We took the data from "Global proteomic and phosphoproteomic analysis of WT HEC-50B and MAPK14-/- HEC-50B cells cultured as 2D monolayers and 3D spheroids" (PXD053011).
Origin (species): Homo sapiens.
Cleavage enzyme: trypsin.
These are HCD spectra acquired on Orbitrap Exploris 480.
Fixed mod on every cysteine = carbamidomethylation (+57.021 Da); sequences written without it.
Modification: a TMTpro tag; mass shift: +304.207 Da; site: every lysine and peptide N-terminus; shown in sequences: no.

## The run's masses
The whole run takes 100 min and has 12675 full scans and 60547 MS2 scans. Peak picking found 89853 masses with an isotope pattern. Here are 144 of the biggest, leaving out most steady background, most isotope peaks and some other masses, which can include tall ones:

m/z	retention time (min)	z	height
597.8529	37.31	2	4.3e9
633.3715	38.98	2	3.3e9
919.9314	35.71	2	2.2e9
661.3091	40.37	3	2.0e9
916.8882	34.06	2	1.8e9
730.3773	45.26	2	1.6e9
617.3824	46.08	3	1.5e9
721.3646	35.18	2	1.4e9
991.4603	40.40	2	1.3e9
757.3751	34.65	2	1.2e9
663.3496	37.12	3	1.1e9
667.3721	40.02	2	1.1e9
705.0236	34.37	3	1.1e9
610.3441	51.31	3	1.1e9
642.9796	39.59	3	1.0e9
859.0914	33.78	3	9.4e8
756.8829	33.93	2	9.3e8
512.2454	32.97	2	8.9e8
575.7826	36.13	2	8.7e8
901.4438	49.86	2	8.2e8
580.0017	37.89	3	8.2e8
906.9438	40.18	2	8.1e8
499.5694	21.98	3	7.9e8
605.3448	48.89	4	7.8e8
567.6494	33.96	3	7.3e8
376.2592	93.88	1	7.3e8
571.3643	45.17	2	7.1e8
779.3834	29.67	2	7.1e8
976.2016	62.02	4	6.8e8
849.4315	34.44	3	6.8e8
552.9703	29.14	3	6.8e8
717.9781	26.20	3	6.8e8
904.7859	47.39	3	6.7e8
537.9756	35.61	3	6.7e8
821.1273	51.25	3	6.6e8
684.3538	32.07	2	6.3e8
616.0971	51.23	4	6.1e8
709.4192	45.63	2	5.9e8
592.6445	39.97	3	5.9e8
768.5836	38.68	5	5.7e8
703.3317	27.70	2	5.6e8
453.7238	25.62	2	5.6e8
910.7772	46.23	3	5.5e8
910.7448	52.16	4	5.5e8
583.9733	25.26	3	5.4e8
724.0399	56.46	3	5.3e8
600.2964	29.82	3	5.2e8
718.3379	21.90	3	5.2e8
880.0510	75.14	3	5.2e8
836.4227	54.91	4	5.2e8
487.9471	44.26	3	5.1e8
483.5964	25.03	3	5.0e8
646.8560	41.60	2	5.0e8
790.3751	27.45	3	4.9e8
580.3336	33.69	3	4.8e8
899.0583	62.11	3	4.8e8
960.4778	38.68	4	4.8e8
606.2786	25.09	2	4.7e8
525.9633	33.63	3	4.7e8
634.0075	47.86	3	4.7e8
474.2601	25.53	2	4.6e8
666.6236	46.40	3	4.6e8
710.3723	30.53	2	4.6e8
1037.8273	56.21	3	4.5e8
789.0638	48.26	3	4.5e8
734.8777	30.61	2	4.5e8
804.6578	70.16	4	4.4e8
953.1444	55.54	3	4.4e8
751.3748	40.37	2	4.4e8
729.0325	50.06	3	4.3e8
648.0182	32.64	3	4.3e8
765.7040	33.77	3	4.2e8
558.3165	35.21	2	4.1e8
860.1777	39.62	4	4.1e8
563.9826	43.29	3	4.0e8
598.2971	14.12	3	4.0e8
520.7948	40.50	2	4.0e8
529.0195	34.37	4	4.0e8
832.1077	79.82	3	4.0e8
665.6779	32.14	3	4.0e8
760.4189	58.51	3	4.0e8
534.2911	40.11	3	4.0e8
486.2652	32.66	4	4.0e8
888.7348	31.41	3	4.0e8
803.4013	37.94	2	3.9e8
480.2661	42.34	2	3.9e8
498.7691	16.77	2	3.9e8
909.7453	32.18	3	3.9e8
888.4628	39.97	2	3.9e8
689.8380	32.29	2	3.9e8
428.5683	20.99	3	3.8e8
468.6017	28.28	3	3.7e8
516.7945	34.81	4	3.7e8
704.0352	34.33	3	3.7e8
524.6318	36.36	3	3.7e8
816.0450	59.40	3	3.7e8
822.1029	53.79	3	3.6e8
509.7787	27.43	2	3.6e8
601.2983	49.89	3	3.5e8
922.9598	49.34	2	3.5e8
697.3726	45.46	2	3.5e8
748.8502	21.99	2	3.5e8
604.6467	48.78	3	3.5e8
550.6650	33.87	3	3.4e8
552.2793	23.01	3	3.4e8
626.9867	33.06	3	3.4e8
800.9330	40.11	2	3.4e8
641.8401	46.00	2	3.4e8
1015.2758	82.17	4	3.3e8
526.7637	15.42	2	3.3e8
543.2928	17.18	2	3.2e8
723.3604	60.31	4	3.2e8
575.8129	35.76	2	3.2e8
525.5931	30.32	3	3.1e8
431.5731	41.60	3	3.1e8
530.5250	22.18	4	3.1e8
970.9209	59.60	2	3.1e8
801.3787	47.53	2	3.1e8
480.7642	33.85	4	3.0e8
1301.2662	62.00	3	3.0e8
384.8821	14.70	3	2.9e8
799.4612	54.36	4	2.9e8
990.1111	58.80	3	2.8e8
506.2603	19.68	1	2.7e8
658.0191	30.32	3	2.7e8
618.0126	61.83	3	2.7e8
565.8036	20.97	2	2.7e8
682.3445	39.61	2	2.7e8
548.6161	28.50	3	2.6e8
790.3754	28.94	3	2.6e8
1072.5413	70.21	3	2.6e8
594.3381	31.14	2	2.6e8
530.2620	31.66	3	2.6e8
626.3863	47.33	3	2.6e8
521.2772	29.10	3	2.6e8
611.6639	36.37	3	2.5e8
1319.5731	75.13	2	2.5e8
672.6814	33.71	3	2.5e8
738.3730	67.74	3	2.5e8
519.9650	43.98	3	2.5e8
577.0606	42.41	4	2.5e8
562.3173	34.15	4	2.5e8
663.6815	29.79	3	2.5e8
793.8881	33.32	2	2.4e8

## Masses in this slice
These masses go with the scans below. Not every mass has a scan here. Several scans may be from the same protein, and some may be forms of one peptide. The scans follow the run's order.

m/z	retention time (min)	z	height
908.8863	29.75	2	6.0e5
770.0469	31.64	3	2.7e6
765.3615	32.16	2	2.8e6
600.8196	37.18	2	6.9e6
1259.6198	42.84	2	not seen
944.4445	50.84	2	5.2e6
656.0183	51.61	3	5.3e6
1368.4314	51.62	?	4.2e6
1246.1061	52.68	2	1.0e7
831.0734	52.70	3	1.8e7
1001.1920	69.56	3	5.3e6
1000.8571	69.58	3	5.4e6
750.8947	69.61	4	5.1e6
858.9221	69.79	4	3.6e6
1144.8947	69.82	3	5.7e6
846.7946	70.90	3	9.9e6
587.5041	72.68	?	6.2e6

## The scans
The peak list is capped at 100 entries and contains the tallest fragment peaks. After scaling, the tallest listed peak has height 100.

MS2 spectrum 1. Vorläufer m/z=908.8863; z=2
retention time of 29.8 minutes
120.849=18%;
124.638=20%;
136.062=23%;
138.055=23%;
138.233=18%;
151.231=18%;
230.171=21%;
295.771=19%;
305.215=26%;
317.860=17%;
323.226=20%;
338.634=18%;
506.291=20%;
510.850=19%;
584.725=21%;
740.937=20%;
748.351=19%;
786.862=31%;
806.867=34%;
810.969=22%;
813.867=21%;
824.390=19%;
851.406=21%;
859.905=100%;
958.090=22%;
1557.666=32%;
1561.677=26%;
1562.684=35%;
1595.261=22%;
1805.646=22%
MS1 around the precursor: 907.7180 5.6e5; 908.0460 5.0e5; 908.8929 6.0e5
Fragment ions: nothing assigned
Possible identities: unknown

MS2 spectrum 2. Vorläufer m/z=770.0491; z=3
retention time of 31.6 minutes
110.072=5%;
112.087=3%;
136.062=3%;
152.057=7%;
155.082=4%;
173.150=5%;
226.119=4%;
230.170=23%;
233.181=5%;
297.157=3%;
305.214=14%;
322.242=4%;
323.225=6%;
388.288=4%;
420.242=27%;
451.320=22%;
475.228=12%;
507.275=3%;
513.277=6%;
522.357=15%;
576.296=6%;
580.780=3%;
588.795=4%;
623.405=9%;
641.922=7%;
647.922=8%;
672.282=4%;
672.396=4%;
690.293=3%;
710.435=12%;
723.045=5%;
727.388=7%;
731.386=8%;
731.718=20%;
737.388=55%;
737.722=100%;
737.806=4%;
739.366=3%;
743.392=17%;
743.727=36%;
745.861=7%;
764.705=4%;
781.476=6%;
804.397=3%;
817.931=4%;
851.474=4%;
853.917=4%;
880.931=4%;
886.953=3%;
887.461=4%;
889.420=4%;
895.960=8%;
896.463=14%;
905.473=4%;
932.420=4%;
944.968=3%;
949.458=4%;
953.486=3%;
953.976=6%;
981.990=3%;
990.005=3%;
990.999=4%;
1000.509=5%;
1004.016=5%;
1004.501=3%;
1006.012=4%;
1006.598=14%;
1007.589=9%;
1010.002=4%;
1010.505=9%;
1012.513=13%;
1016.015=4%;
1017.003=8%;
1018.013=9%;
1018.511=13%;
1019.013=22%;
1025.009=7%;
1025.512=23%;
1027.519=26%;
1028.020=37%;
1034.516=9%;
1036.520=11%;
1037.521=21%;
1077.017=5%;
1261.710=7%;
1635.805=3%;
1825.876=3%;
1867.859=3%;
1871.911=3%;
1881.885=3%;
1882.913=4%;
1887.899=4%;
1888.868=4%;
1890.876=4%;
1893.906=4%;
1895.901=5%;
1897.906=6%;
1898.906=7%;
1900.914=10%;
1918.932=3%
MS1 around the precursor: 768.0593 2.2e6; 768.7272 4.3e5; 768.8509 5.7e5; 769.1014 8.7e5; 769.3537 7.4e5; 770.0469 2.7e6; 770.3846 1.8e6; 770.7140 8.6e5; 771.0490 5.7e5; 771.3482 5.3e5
Fragment ions: 451.320 [y1] | 522.357 [y2] | 623.405 [y3] | 710.435 [y4] | 781.476 [y5] | 1006.598 [y8] | 1261.710 [y11] | 817.931 [y14++] | 1888.868 [y16] | 420.242 [b1] | 507.275 [b2] | 895.960 [y16-H3PO4++] | 576.296 [b3-H3PO4] | 949.458 [b6-H3PO4] | 475.228 [b6-H3PO4++] | 737.388 [precursor-H3PO4+++] | 226.119 [internal-PGA] | 297.157 [internal-PGAA] | 112.087 [R-NH3 immonium] | 305.214 [intact tag] | 737.722 [precursor-H3PO4+++ isotope] | 896.463 [y16-H3PO4++ isotope]
Possible identities:
1) DSS(ph)CGRPGTPGAASTAK (confidence 0.95)
Source protein: Potassium/sodium hyperpolarization-activated cyclic nucleotide-gated channel 2 (HCN2, Q9UL51)

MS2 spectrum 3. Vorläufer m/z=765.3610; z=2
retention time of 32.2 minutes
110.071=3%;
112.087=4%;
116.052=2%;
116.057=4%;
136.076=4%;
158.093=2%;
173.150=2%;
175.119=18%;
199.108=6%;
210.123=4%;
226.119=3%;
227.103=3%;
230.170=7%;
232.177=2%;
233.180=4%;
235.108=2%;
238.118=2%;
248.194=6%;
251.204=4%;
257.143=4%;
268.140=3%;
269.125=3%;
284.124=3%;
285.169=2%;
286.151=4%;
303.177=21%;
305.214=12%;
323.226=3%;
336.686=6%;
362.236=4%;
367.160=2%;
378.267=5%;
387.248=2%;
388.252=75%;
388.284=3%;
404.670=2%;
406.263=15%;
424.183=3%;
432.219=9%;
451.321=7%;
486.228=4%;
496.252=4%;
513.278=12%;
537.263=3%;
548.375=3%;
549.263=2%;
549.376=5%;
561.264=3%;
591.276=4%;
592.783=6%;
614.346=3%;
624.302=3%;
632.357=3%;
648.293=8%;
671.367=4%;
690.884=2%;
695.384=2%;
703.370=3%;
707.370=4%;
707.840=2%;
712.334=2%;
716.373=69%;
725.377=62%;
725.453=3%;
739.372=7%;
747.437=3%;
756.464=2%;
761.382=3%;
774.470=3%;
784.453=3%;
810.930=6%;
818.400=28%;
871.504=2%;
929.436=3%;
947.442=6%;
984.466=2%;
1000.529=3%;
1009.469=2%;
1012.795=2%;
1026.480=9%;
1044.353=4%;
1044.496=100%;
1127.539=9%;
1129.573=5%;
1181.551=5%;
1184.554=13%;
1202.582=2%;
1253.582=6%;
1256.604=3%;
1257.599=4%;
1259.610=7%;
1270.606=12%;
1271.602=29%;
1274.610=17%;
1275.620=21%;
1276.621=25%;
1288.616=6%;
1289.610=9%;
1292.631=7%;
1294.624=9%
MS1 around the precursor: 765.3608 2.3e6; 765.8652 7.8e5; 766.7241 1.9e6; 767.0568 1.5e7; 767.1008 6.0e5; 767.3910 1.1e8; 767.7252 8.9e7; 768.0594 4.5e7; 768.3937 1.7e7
Fragment ions: 175.119 [y1] | 303.177 [y2] | 432.219 [y3] | 561.264 [y4] | 648.293 [y5] | 761.382 [y6] | 818.400 [y7] | 947.442 [y8] | 1044.496 [y9] | 486.228 [b1] | 158.093 [y1-NH3] | 285.169 [y2-H2O] | 286.151 [y2-NH3] | 929.436 [y8-H2O] | 1026.480 [y9-H2O] | 614.346 [b3-H3PO4] | 671.367 [b4-H3PO4] | 784.453 [b5-H3PO4] | 1000.529 [b7-H3PO4] | 1129.573 [b8-H3PO4] | 716.373 [precursor-H3PO4++] | 284.124 [internal-PEG] | 112.087 [R-NH3 immonium] | 305.214 [intact tag]
Possible identities:
1) T(ph)PEGISEEQR (confidence 0.99)
Source protein: Pleckstrin homology-like domain family B member 2 (PHLDB2, Q86SQ0)

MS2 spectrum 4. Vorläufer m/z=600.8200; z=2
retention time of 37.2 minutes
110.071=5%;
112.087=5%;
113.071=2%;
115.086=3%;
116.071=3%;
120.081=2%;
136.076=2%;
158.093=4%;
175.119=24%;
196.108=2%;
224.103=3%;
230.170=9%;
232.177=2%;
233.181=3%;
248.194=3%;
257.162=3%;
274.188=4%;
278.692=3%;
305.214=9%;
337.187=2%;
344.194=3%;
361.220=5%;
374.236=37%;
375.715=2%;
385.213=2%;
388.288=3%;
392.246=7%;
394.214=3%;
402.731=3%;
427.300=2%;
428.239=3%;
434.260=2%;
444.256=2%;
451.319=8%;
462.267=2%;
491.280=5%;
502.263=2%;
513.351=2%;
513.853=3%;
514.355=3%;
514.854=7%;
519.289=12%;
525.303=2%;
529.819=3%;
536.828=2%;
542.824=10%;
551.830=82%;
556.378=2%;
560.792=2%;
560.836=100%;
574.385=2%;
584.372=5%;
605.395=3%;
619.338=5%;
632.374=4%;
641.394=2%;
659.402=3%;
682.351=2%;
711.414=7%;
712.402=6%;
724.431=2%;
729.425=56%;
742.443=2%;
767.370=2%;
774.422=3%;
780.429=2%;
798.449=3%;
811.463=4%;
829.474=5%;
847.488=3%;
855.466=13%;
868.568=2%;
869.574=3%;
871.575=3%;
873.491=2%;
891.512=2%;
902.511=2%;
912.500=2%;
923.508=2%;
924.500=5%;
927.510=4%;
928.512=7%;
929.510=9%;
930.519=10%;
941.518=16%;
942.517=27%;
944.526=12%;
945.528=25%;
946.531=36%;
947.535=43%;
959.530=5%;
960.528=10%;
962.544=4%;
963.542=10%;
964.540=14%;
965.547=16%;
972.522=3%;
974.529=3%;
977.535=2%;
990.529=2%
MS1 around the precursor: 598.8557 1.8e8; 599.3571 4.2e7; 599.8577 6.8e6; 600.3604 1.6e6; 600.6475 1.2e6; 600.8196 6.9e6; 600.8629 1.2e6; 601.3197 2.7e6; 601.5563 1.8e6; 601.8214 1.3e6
Fragment ions: 175.119 [y1] | 274.188 [y2] | 361.220 [y3] | 462.267 [y4] | 519.289 [y5] | 632.374 [y6] | 729.425 [y7] | 682.351 [b3] | 158.093 [y1-NH3] | 257.162 [y2-NH3] | 344.194 [y3-NH3] | 444.256 [y4-H2O] | 502.263 [y5-NH3] | 711.414 [y7-H2O] | 712.402 [y7-NH3] | 584.372 [b3-H3PO4] | 641.394 [b4-H3PO4] | 742.443 [b5-H3PO4] | 829.474 [b6-H3PO4] | 551.830 [precursor-H3PO4++] | 112.087 [R-NH3 immonium] | 305.214 [intact tag]
Possible identities:
1) S(ph)PLGTSVR (confidence 0.99)
Source protein: Pleckstrin homology-like domain family B member 2 (PHLDB2, Q86SQ0)

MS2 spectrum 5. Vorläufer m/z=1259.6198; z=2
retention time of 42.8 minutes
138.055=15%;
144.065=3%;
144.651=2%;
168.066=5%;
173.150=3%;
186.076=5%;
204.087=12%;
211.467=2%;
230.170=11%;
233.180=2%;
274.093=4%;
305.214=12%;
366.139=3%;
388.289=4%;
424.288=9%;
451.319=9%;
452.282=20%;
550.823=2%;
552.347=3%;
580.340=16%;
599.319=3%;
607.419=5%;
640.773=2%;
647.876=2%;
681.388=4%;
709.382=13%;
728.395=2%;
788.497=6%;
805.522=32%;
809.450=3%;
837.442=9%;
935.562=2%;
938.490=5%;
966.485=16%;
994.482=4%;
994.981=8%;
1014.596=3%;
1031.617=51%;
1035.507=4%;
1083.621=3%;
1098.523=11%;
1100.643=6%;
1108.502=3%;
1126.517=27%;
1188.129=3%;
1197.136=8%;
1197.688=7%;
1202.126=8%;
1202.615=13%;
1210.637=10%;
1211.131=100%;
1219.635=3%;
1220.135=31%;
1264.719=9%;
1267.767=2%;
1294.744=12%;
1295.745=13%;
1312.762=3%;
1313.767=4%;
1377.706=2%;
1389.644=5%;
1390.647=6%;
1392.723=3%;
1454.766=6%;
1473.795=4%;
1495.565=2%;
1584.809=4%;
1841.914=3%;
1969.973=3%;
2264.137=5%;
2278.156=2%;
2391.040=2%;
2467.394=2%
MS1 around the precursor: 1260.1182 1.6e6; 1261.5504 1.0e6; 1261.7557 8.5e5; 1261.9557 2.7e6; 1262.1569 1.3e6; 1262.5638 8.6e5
Fragment ions: 451.319 [y1] | 607.419 [y2] | 805.522 [y4] | 1031.617 [y6] | 1392.723 [y9] | 452.282 [b1] | 580.340 [b2] | 709.382 [b3] | 837.442 [b4] | 966.485 [b5] | 1126.517 [b6] | 788.497 [y4-NH3] | 1014.596 [y6-NH3] | 1100.643 [y7-H3PO4] | 550.823 [y7-H3PO4++] | 1197.688 [y8-H3PO4] | 1294.744 [y9-H3PO4] | 647.876 [y9-H3PO4++] | 1454.766 [y10-H3PO4] | 1108.502 [b6-H2O] | 1389.644 [b9-H3PO4] | 424.288 [a1] | 552.347 [a2] | 681.388 [a3] | 809.450 [a4] | 938.490 [a5] | 1098.523 [a6] | 1210.637 [precursor-H3PO4++] | 305.214 [intact tag] | 1295.745 [y9-H3PO4 isotope] | 1390.647 [b9-H3PO4 isotope]
Possible identities:
1) FQEQECPPS(ph)PEPTRK (confidence 0.99)
Source protein: Ras-related protein R-Ras2 (RRAS2, P62070)

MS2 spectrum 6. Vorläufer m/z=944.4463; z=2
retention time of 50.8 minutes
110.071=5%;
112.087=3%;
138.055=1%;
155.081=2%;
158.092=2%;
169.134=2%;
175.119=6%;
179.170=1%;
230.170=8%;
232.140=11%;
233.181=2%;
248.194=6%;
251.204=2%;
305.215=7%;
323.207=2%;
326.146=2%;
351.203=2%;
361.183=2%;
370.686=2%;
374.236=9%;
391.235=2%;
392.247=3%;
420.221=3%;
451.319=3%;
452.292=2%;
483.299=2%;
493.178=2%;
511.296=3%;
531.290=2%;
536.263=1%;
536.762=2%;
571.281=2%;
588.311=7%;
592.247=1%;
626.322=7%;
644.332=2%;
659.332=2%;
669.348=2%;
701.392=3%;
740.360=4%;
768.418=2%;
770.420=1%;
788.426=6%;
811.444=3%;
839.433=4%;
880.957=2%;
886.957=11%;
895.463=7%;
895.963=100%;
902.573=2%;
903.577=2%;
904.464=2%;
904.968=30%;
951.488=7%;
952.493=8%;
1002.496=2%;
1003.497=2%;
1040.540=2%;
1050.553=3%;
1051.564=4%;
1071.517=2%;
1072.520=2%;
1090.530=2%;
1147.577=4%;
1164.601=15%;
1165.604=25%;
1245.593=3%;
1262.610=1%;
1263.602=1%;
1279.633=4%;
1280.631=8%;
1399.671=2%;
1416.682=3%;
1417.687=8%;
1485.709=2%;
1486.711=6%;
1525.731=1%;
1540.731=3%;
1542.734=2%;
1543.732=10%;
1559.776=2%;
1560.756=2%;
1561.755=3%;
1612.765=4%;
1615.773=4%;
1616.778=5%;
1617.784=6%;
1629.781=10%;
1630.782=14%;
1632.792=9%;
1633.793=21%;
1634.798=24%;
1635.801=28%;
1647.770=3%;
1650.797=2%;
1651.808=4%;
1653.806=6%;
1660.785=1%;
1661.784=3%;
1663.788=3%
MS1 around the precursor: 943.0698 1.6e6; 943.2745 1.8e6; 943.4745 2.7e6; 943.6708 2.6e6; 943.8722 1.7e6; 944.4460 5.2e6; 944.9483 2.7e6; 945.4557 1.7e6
Fragment ions: 175.119 [y1] | 232.140 [y2] | 361.183 [y3] | 531.290 [y5] | 588.311 [y6] | 701.392 [y7] | 351.203 [y7++] | 788.426 [y8] | 951.488 [y9] | 1050.553 [y10] | 1164.601 [y11] | 1279.633 [y12] | 1416.682 [y13] | 158.092 [y1-NH3] | 571.281 [y6-NH3] | 770.420 [y8-H2O] | 1147.577 [y11-NH3] | 1262.610 [y12-NH3] | 1399.671 [y13-NH3] | 511.296 [b2-H3PO4] | 626.322 [b3-H3PO4] | 740.360 [b4-H3PO4] | 839.433 [b5-H3PO4] | 1002.496 [b6-H3PO4] | 895.463 [precursor-H3PO4++] | 110.071 [H immonium] | 112.087 [R-NH3 immonium] | 305.215 [intact tag] | 952.493 [y9 isotope] | 1003.497 [b6-H3PO4 isotope] | 1051.564 [y10 isotope]
Possible identities:
1) S(ph)HDNVYSLGGLEGR (confidence 0.99)
Source protein: Pleckstrin homology-like domain family B member 2 (PHLDB2, Q86SQ0)

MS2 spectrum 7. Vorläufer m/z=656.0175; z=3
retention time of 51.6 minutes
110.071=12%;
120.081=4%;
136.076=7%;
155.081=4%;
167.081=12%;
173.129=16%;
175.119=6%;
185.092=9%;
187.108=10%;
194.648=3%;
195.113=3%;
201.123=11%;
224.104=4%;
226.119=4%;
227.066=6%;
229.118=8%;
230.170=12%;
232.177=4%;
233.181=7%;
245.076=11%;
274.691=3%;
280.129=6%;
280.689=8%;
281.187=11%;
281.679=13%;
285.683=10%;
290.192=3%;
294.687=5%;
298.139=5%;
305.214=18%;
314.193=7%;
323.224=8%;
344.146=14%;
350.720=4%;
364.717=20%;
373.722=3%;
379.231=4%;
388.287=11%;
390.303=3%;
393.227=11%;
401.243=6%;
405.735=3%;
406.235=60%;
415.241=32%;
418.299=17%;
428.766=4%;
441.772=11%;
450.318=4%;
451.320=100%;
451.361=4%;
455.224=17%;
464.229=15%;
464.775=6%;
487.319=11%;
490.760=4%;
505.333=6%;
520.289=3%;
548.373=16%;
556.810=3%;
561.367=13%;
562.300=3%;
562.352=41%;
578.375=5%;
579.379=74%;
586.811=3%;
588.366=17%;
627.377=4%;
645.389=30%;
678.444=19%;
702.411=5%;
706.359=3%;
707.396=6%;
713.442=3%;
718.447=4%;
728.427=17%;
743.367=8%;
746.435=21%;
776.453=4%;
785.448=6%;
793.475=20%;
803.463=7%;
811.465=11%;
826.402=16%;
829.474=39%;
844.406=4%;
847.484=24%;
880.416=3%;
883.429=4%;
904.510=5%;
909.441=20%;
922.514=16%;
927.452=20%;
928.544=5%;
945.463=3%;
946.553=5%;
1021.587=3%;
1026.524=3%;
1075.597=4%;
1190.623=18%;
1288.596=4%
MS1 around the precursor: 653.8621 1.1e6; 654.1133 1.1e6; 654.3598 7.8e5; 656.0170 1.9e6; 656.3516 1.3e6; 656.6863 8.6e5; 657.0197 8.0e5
Fragment ions: 451.320 [y1] | 579.379 [y2] | 290.192 [y2++] | 678.444 [y3] | 793.475 [y4] | 922.514 [y5] | 1021.587 [y6] | 418.299 [b1] | 505.333 [b2] | 743.367 [b4] | 844.406 [b5] | 945.463 [b6] | 1288.596 [b9] | 561.367 [y2-H2O] | 562.352 [y2-NH3] | 281.679 [y2-NH3++] | 776.453 [y4-NH3] | 904.510 [y5-H2O] | 487.319 [b2-H2O] | 588.366 [b3-H3PO4] | 645.389 [b4-H3PO4] | 746.435 [b5-H3PO4] | 826.402 [b5-H2O] | 847.484 [b6-H3PO4] | 927.452 [b6-H2O] | 946.553 [b7-H3PO4] | 1026.524 [b7-H2O] | 1075.597 [b8-H3PO4] | 1190.623 [b9-H3PO4] | 390.303 [a1] | 173.129 [internal-TV-CO] | 201.123 [internal-TV] | 227.066 [internal-ED-H2O] | 229.118 [internal-VE] | 245.076 [internal-ED] | 344.146 [internal-VED] | 305.214 [intact tag]
Possible identities:
1) LST(ph)GTTVEDVQK (confidence 0.75)
2) LS(ph)TGTTVEDVQK (confidence 0.20)
Positional isomers that this scan does not fully resolve.
Source protein: Pleckstrin homology-like domain family B member 2 (PHLDB2, Q86SQ0)

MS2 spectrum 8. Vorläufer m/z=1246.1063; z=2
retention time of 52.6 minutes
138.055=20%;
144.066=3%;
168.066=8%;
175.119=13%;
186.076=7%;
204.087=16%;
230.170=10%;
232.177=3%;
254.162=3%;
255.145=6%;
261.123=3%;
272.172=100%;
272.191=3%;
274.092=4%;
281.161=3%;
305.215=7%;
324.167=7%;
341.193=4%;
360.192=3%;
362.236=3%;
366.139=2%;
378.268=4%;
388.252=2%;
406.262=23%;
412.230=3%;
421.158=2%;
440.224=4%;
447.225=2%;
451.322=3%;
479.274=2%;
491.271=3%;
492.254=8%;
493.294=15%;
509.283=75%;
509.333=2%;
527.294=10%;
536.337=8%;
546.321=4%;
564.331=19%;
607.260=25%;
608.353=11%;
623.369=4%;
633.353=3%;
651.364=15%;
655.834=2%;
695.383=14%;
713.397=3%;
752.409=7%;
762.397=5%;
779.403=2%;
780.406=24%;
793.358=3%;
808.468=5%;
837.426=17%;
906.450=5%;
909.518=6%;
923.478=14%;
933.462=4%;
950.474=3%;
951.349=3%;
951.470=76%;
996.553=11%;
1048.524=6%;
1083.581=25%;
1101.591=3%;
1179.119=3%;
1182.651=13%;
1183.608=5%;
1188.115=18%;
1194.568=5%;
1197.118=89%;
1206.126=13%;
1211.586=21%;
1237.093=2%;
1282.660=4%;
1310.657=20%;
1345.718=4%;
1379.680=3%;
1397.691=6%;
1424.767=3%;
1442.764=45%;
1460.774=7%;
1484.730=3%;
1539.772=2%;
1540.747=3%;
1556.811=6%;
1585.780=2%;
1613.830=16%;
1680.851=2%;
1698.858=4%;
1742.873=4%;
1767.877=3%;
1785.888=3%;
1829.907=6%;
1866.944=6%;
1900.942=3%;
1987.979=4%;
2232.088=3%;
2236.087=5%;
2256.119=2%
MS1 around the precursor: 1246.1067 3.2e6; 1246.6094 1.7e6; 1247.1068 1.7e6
Fragment ions: 175.119 [y1] | 272.172 [y2] | 607.260 [y5] | 793.358 [y7] | 906.450 [y8] | 1540.747 [y14] | 406.262 [b1] | 493.294 [b2] | 564.331 [b3] | 651.364 [b4] | 780.406 [b5] | 837.426 [b6] | 951.470 [b7] | 1048.524 [b8] | 1211.586 [b9] | 1310.657 [b10] | 1397.691 [b11] | 1484.730 [b12] | 1585.780 [b13] | 1698.858 [b14] | 1785.888 [b15] | 254.162 [y2-H2O] | 255.145 [y2-NH3] | 341.193 [y3-H3PO4] | 421.158 [y3-H2O] | 412.230 [y4-H3PO4] | 509.283 [y5-H3PO4] | 608.353 [y6-H3PO4] | 695.383 [y7-H3PO4] | 808.468 [y8-H3PO4] | 909.518 [y9-H3PO4] | 996.553 [y10-H3PO4] | 1083.581 [y11-H3PO4] | 1182.651 [y12-H3PO4] | 1345.718 [y13-H3PO4] | 1442.764 [y14-H3PO4] | 1556.811 [y15-H3PO4] | 1613.830 [y16-H3PO4] | 1742.873 [y17-H3PO4] | 1829.907 [y18-H3PO4] | 1900.942 [y19-H3PO4] | 1987.979 [y20-H3PO4] | 546.321 [b3-H2O] | 633.353 [b4-H2O] | 762.397 [b5-H2O] | 933.462 [b7-H2O] | 1194.568 [b9-NH3] | 1379.680 [b11-H2O] | 1680.851 [b14-H2O] | 1767.877 [b15-H2O] | 1866.944 [b16-H2O] | 378.268 [a1] | 536.337 [a3] | 623.369 [a4] | 752.409 [a5] | 923.478 [a7] | 1282.660 [a10] | 1197.118 [precursor-H3PO4++] | 1237.093 [precursor-H2O++] | 261.123 [internal-PY] | 360.192 [internal-PYV] | 447.225 [internal-PYVS] | 305.215 [intact tag]
Possible identities:
1) TSASEGNPYVSSTLSVPAS(ph)PR (confidence 0.99)
Source protein: Pleckstrin homology-like domain family B member 2 (PHLDB2, Q86SQ0)

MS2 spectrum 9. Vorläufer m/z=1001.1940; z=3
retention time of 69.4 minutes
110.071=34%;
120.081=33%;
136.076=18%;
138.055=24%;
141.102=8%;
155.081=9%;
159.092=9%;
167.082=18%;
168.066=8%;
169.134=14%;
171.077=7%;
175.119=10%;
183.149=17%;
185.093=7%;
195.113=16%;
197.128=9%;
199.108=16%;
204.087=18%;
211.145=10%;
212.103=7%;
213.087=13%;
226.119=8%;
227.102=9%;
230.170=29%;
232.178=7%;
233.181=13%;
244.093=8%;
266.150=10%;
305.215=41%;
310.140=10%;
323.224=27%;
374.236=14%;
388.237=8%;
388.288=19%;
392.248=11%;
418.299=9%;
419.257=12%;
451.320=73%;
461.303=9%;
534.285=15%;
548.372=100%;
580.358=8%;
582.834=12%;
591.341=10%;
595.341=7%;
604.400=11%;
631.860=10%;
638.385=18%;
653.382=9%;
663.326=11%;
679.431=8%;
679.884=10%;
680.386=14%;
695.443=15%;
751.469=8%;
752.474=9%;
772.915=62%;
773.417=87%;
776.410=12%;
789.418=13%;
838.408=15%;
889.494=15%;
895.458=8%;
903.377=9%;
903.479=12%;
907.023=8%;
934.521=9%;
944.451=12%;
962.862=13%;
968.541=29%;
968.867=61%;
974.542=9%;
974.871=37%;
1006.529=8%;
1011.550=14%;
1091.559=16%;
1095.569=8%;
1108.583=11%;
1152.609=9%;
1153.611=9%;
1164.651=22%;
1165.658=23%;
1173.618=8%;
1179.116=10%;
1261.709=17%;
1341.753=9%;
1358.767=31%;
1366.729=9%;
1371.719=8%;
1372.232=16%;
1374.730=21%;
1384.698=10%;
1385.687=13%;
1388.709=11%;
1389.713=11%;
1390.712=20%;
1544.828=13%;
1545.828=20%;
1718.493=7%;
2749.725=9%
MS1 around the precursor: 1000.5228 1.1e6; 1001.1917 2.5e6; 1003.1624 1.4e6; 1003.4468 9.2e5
Fragment ions: 451.320 [y1] | 548.372 [y2] | 695.443 [y3] | 1164.651 [y8] | 582.834 [y8++] | 1261.709 [y9] | 1358.767 [y10] | 679.884 [y10++] | 419.257 [b1] | 534.285 [b2] | 663.326 [b3] | 776.410 [b4] | 889.494 [b5] | 1091.559 [b7] | 1544.828 [b11-H3PO4] | 772.915 [b11-H3PO4++] | 120.081 [F immonium] | 305.215 [intact tag] | 680.386 [y10++ isotope] | 773.417 [b11-H3PO4++ isotope] | 1165.658 [y8 isotope] | 1545.828 [b11-H3PO4 isotope]
Possible identities:
1) NDELLSDLTRT(ph)PPPPSSTFPK with an M+1 precursor (confidence 0.90)
2) NDELLSDLT(ph)RTPPPPSSTFPK with an M+1 precursor (confidence 0.05)
Positional isomers that this scan does not fully resolve.
Source protein: Pleckstrin homology-like domain family B member 2 (PHLDB2, Q86SQ0)

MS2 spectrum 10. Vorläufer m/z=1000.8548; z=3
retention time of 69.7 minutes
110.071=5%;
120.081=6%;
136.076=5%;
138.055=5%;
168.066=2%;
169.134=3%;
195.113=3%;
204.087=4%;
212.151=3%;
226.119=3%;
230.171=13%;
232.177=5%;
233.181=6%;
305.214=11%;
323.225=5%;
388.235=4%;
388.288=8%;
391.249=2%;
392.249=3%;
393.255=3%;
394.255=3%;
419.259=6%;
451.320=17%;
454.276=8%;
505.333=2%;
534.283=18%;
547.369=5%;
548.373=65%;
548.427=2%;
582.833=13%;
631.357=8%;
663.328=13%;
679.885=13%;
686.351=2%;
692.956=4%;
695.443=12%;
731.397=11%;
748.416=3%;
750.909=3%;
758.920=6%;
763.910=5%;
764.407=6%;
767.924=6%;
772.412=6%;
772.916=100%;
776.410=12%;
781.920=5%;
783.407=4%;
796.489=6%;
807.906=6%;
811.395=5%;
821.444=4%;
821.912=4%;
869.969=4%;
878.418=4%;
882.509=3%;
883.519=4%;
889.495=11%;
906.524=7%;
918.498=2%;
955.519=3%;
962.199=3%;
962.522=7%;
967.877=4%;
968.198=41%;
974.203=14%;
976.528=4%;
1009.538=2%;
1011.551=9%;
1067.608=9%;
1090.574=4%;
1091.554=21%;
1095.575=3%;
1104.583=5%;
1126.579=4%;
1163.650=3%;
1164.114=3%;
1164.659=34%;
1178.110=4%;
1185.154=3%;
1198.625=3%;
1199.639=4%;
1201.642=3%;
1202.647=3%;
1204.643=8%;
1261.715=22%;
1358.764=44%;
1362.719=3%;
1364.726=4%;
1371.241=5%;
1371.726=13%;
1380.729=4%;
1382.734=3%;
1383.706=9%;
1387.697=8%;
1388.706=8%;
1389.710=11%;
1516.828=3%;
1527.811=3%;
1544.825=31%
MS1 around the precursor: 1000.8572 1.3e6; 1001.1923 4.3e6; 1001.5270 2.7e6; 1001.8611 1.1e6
Fragment ions: 451.320 [y1] | 548.373 [y2] | 695.443 [y3] | 796.489 [y4] | 883.519 [y5] | 1067.608 [y7] | 1164.659 [y8] | 582.833 [y8++] | 1261.715 [y9] | 631.357 [y9++] | 1358.764 [y10] | 679.885 [y10++] | 419.259 [b1] | 534.283 [b2] | 663.328 [b3] | 776.410 [b4] | 889.495 [b5] | 976.528 [b6] | 1091.554 [b7] | 1204.643 [b8] | 731.397 [b10++] | 821.912 [b11++] | 906.524 [y14-H3PO4++] | 1185.154 [y19-H3PO4++] | 1544.825 [b11-H3PO4] | 772.916 [b11-H3PO4++] | 821.444 [b12-H3PO4++] | 869.969 [b13-H3PO4++] | 918.498 [b14-H3PO4++] | 1104.583 [b18-H3PO4++] | 1178.110 [b19-H3PO4++] | 748.416 [a4] | 968.198 [precursor-H3PO4+++] | 195.113 [internal-PP] | 120.081 [F immonium] | 305.214 [intact tag]
Possible identities:
1) NDELLSDLTRT(ph)PPPPSSTFPK (confidence 0.98)
Source protein: Pleckstrin homology-like domain family B member 2 (PHLDB2, Q86SQ0)

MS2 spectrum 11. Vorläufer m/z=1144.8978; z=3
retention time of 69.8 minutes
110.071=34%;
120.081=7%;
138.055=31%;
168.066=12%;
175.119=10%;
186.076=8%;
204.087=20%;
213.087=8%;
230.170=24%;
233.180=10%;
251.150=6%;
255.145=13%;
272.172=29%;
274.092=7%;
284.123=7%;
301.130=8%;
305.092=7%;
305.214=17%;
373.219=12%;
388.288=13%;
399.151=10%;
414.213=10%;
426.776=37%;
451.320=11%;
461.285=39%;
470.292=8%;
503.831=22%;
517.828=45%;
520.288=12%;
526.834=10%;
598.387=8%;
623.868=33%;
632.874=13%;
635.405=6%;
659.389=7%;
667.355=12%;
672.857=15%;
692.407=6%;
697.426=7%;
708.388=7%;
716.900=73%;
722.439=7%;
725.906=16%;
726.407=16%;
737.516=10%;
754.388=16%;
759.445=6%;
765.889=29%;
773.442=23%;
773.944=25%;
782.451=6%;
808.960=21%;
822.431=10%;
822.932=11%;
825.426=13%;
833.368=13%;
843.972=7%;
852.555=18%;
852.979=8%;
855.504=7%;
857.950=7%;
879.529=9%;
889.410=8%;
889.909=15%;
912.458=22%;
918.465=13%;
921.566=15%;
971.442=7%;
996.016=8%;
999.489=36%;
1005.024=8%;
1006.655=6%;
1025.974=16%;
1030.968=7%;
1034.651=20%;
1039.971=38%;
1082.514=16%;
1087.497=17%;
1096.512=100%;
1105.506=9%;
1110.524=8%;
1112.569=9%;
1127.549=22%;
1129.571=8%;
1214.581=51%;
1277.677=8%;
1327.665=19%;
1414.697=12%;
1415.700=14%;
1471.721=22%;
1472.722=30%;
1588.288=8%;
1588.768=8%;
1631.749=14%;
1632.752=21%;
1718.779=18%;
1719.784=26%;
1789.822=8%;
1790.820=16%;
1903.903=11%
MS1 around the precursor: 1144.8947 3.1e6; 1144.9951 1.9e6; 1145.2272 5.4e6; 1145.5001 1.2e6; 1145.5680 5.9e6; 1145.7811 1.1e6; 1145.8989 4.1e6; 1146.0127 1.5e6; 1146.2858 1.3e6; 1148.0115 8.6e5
Fragment ions: 175.119 [y1] | 272.172 [y2] | 373.219 [y3] | 520.288 [y4] | 667.355 [y5] | 754.388 [y6] | 825.426 [y7] | 912.458 [y8] | 999.489 [y9] | 1127.549 [y10] | 1214.581 [y11] | 1327.665 [y12] | 1414.697 [y13] | 1471.721 [y14] | 1631.749 [y15] | 1718.779 [y16] | 1789.822 [y17] | 737.516 [b1] | 426.776 [b2++] | 672.857 [b6++] | 765.889 [b8++] | 822.431 [b9++] | 857.950 [b10++] | 255.145 [y2-NH3] | 1110.524 [y10-NH3] | 921.566 [b3-H3PO4] | 461.285 [b3-H3PO4++] | 1034.651 [b4-H3PO4] | 517.828 [b4-H3PO4++] | 623.868 [b6-H3PO4++] | 659.389 [b7-H3PO4++] | 716.900 [b8-H3PO4++] | 773.442 [b9-H3PO4++] | 808.960 [b10-H3PO4++] | 213.087 [internal-PD] | 284.123 [internal-PDA] | 305.092 [internal-SCG] | 399.151 [internal-PDAD] | 120.081 [F immonium] | 305.214 [intact tag] | 773.944 [b9-H3PO4++ isotope] | 822.932 [b9++ isotope] | 1415.700 [y13 isotope] | 1472.722 [y14 isotope] | 1632.752 [y15 isotope] | 1719.784 [y16 isotope] | 1790.820 [y17 isotope]
Possible identities:
1) KDS(ph)LPDADLASCGSLSQSSASFFTPR (confidence 0.99)
Source protein: Pleckstrin homology-like domain family B member 2 (PHLDB2, Q86SQ0)

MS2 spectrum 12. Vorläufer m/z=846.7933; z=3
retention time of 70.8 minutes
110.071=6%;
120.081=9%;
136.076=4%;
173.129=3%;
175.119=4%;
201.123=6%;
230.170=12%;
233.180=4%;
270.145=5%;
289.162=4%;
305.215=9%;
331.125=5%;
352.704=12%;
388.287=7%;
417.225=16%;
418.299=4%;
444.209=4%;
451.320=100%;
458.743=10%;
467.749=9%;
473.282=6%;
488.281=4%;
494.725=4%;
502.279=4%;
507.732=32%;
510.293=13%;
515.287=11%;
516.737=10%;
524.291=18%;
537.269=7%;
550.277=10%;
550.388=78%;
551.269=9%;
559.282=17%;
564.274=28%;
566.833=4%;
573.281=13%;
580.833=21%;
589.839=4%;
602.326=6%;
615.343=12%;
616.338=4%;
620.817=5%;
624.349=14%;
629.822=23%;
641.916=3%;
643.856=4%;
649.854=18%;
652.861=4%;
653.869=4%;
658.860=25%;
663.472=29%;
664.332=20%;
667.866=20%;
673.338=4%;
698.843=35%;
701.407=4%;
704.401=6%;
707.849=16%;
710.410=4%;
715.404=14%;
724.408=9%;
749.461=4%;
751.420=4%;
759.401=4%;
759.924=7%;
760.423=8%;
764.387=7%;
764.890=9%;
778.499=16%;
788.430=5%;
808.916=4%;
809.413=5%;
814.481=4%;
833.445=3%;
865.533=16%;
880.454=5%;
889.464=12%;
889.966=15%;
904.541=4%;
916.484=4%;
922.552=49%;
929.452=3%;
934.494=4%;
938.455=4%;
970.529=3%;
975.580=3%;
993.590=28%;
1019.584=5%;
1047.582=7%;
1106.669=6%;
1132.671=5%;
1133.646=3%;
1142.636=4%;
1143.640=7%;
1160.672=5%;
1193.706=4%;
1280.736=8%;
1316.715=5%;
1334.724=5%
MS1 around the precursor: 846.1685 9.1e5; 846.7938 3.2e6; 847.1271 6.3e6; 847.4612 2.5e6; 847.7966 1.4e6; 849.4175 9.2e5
Fragment ions: 451.320 [y1] | 550.388 [y2] | 663.472 [y3] | 778.499 [y4] | 865.533 [y5] | 922.552 [y6] | 993.590 [y7] | 1106.669 [y8] | 1193.706 [y9] | 1280.736 [y10] | 516.737 [b6++] | 573.281 [b7++] | 629.822 [b8++] | 673.338 [b9++] | 808.916 [b12++] | 938.455 [b15++] | 904.541 [y6-H2O] | 975.580 [y7-H2O] | 704.401 [b4-H3PO4] | 352.704 [b4-H3PO4++] | 833.445 [b5-H3PO4] | 417.225 [b5-H3PO4++] | 934.494 [b6-H3PO4] | 467.749 [b6-H3PO4++] | 507.732 [b6-H2O++] | 1047.582 [b7-H3PO4] | 524.291 [b7-H3PO4++] | 564.274 [b7-H2O++] | 580.833 [b8-H3PO4++] | 620.817 [b8-H2O++] | 624.349 [b9-H3PO4++] | 664.332 [b9-H2O++] | 1334.724 [b10-H3PO4] | 667.866 [b10-H3PO4++] | 707.849 [b10-H2O++] | 724.408 [b11-H3PO4++] | 764.387 [b11-H2O++] | 759.924 [b12-H3PO4++] | 788.430 [b13-H3PO4++] | 889.464 [b15-H3PO4++] | 929.452 [b15-H2O++] | 173.129 [internal-LS-CO] | 201.123 [internal-LS] | 331.125 [internal-AGSD] | 305.215 [intact tag] | 760.423 [b12-H3PO4++ isotope] | 764.890 [b11-H2O++ isotope] | 809.413 [b12++ isotope] | 889.966 [b15-H3PO4++ isotope]
Possible identities:
1) RSSS(ph)ETILSSLAGSDIVK (confidence 0.60)
2) RSS(ph)SETILSSLAGSDIVK (confidence 0.20)
3) RS(ph)SSETILSSLAGSDIVK (confidence 0.20)
Positional isomers that this scan does not fully resolve.
Source protein: Cerebellar degeneration-related protein 2 (CDR2, Q01850)

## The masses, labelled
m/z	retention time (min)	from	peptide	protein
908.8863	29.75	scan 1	unknown	-
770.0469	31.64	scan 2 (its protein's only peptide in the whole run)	DSS(ph)CGRPGTPGAASTAK	HCN2 (rests on one peptide)
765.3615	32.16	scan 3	T(ph)PEGISEEQR	PHLDB2
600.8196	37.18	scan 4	S(ph)PLGTSVR	PHLDB2
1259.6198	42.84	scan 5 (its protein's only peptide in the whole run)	FQEQECPPS(ph)PEPTRK	RRAS2 (rests on one peptide)
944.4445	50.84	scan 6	S(ph)HDNVYSLGGLEGR	PHLDB2
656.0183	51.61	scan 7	LST(ph)GTTVEDVQK (site uncertain)	PHLDB2
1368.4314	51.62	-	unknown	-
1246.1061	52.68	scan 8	TSASEGNPYVSSTLSVPAS(ph)PR	PHLDB2
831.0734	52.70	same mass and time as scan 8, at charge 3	TSASEGNPYVSSTLSVPAS(ph)PR	PHLDB2
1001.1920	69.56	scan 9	NDELLSDLTRT(ph)PPPPSSTFPK with an M+1 precursor (site uncertain)	PHLDB2
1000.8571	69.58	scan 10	NDELLSDLTRT(ph)PPPPSSTFPK	PHLDB2
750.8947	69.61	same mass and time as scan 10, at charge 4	NDELLSDLTRT(ph)PPPPSSTFPK	PHLDB2
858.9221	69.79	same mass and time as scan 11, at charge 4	KDS(ph)LPDADLASCGSLSQSSASFFTPR	PHLDB2
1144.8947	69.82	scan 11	KDS(ph)LPDADLASCGSLSQSSASFFTPR	PHLDB2
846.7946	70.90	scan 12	RSSS(ph)ETILSSLAGSDIVK (site uncertain)	CDR2
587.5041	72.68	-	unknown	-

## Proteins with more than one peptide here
- Scans 3, 4, 6, 7, 8, 9, 10 and 11: 7 peptides of Pleckstrin homology-like domain family B member 2 (PHLDB2, Q86SQ0). These scans cover residues 73-80, 157-170, 316-336, 467-478, 511-536, 540-560 and 574-583 of its 1253 residues.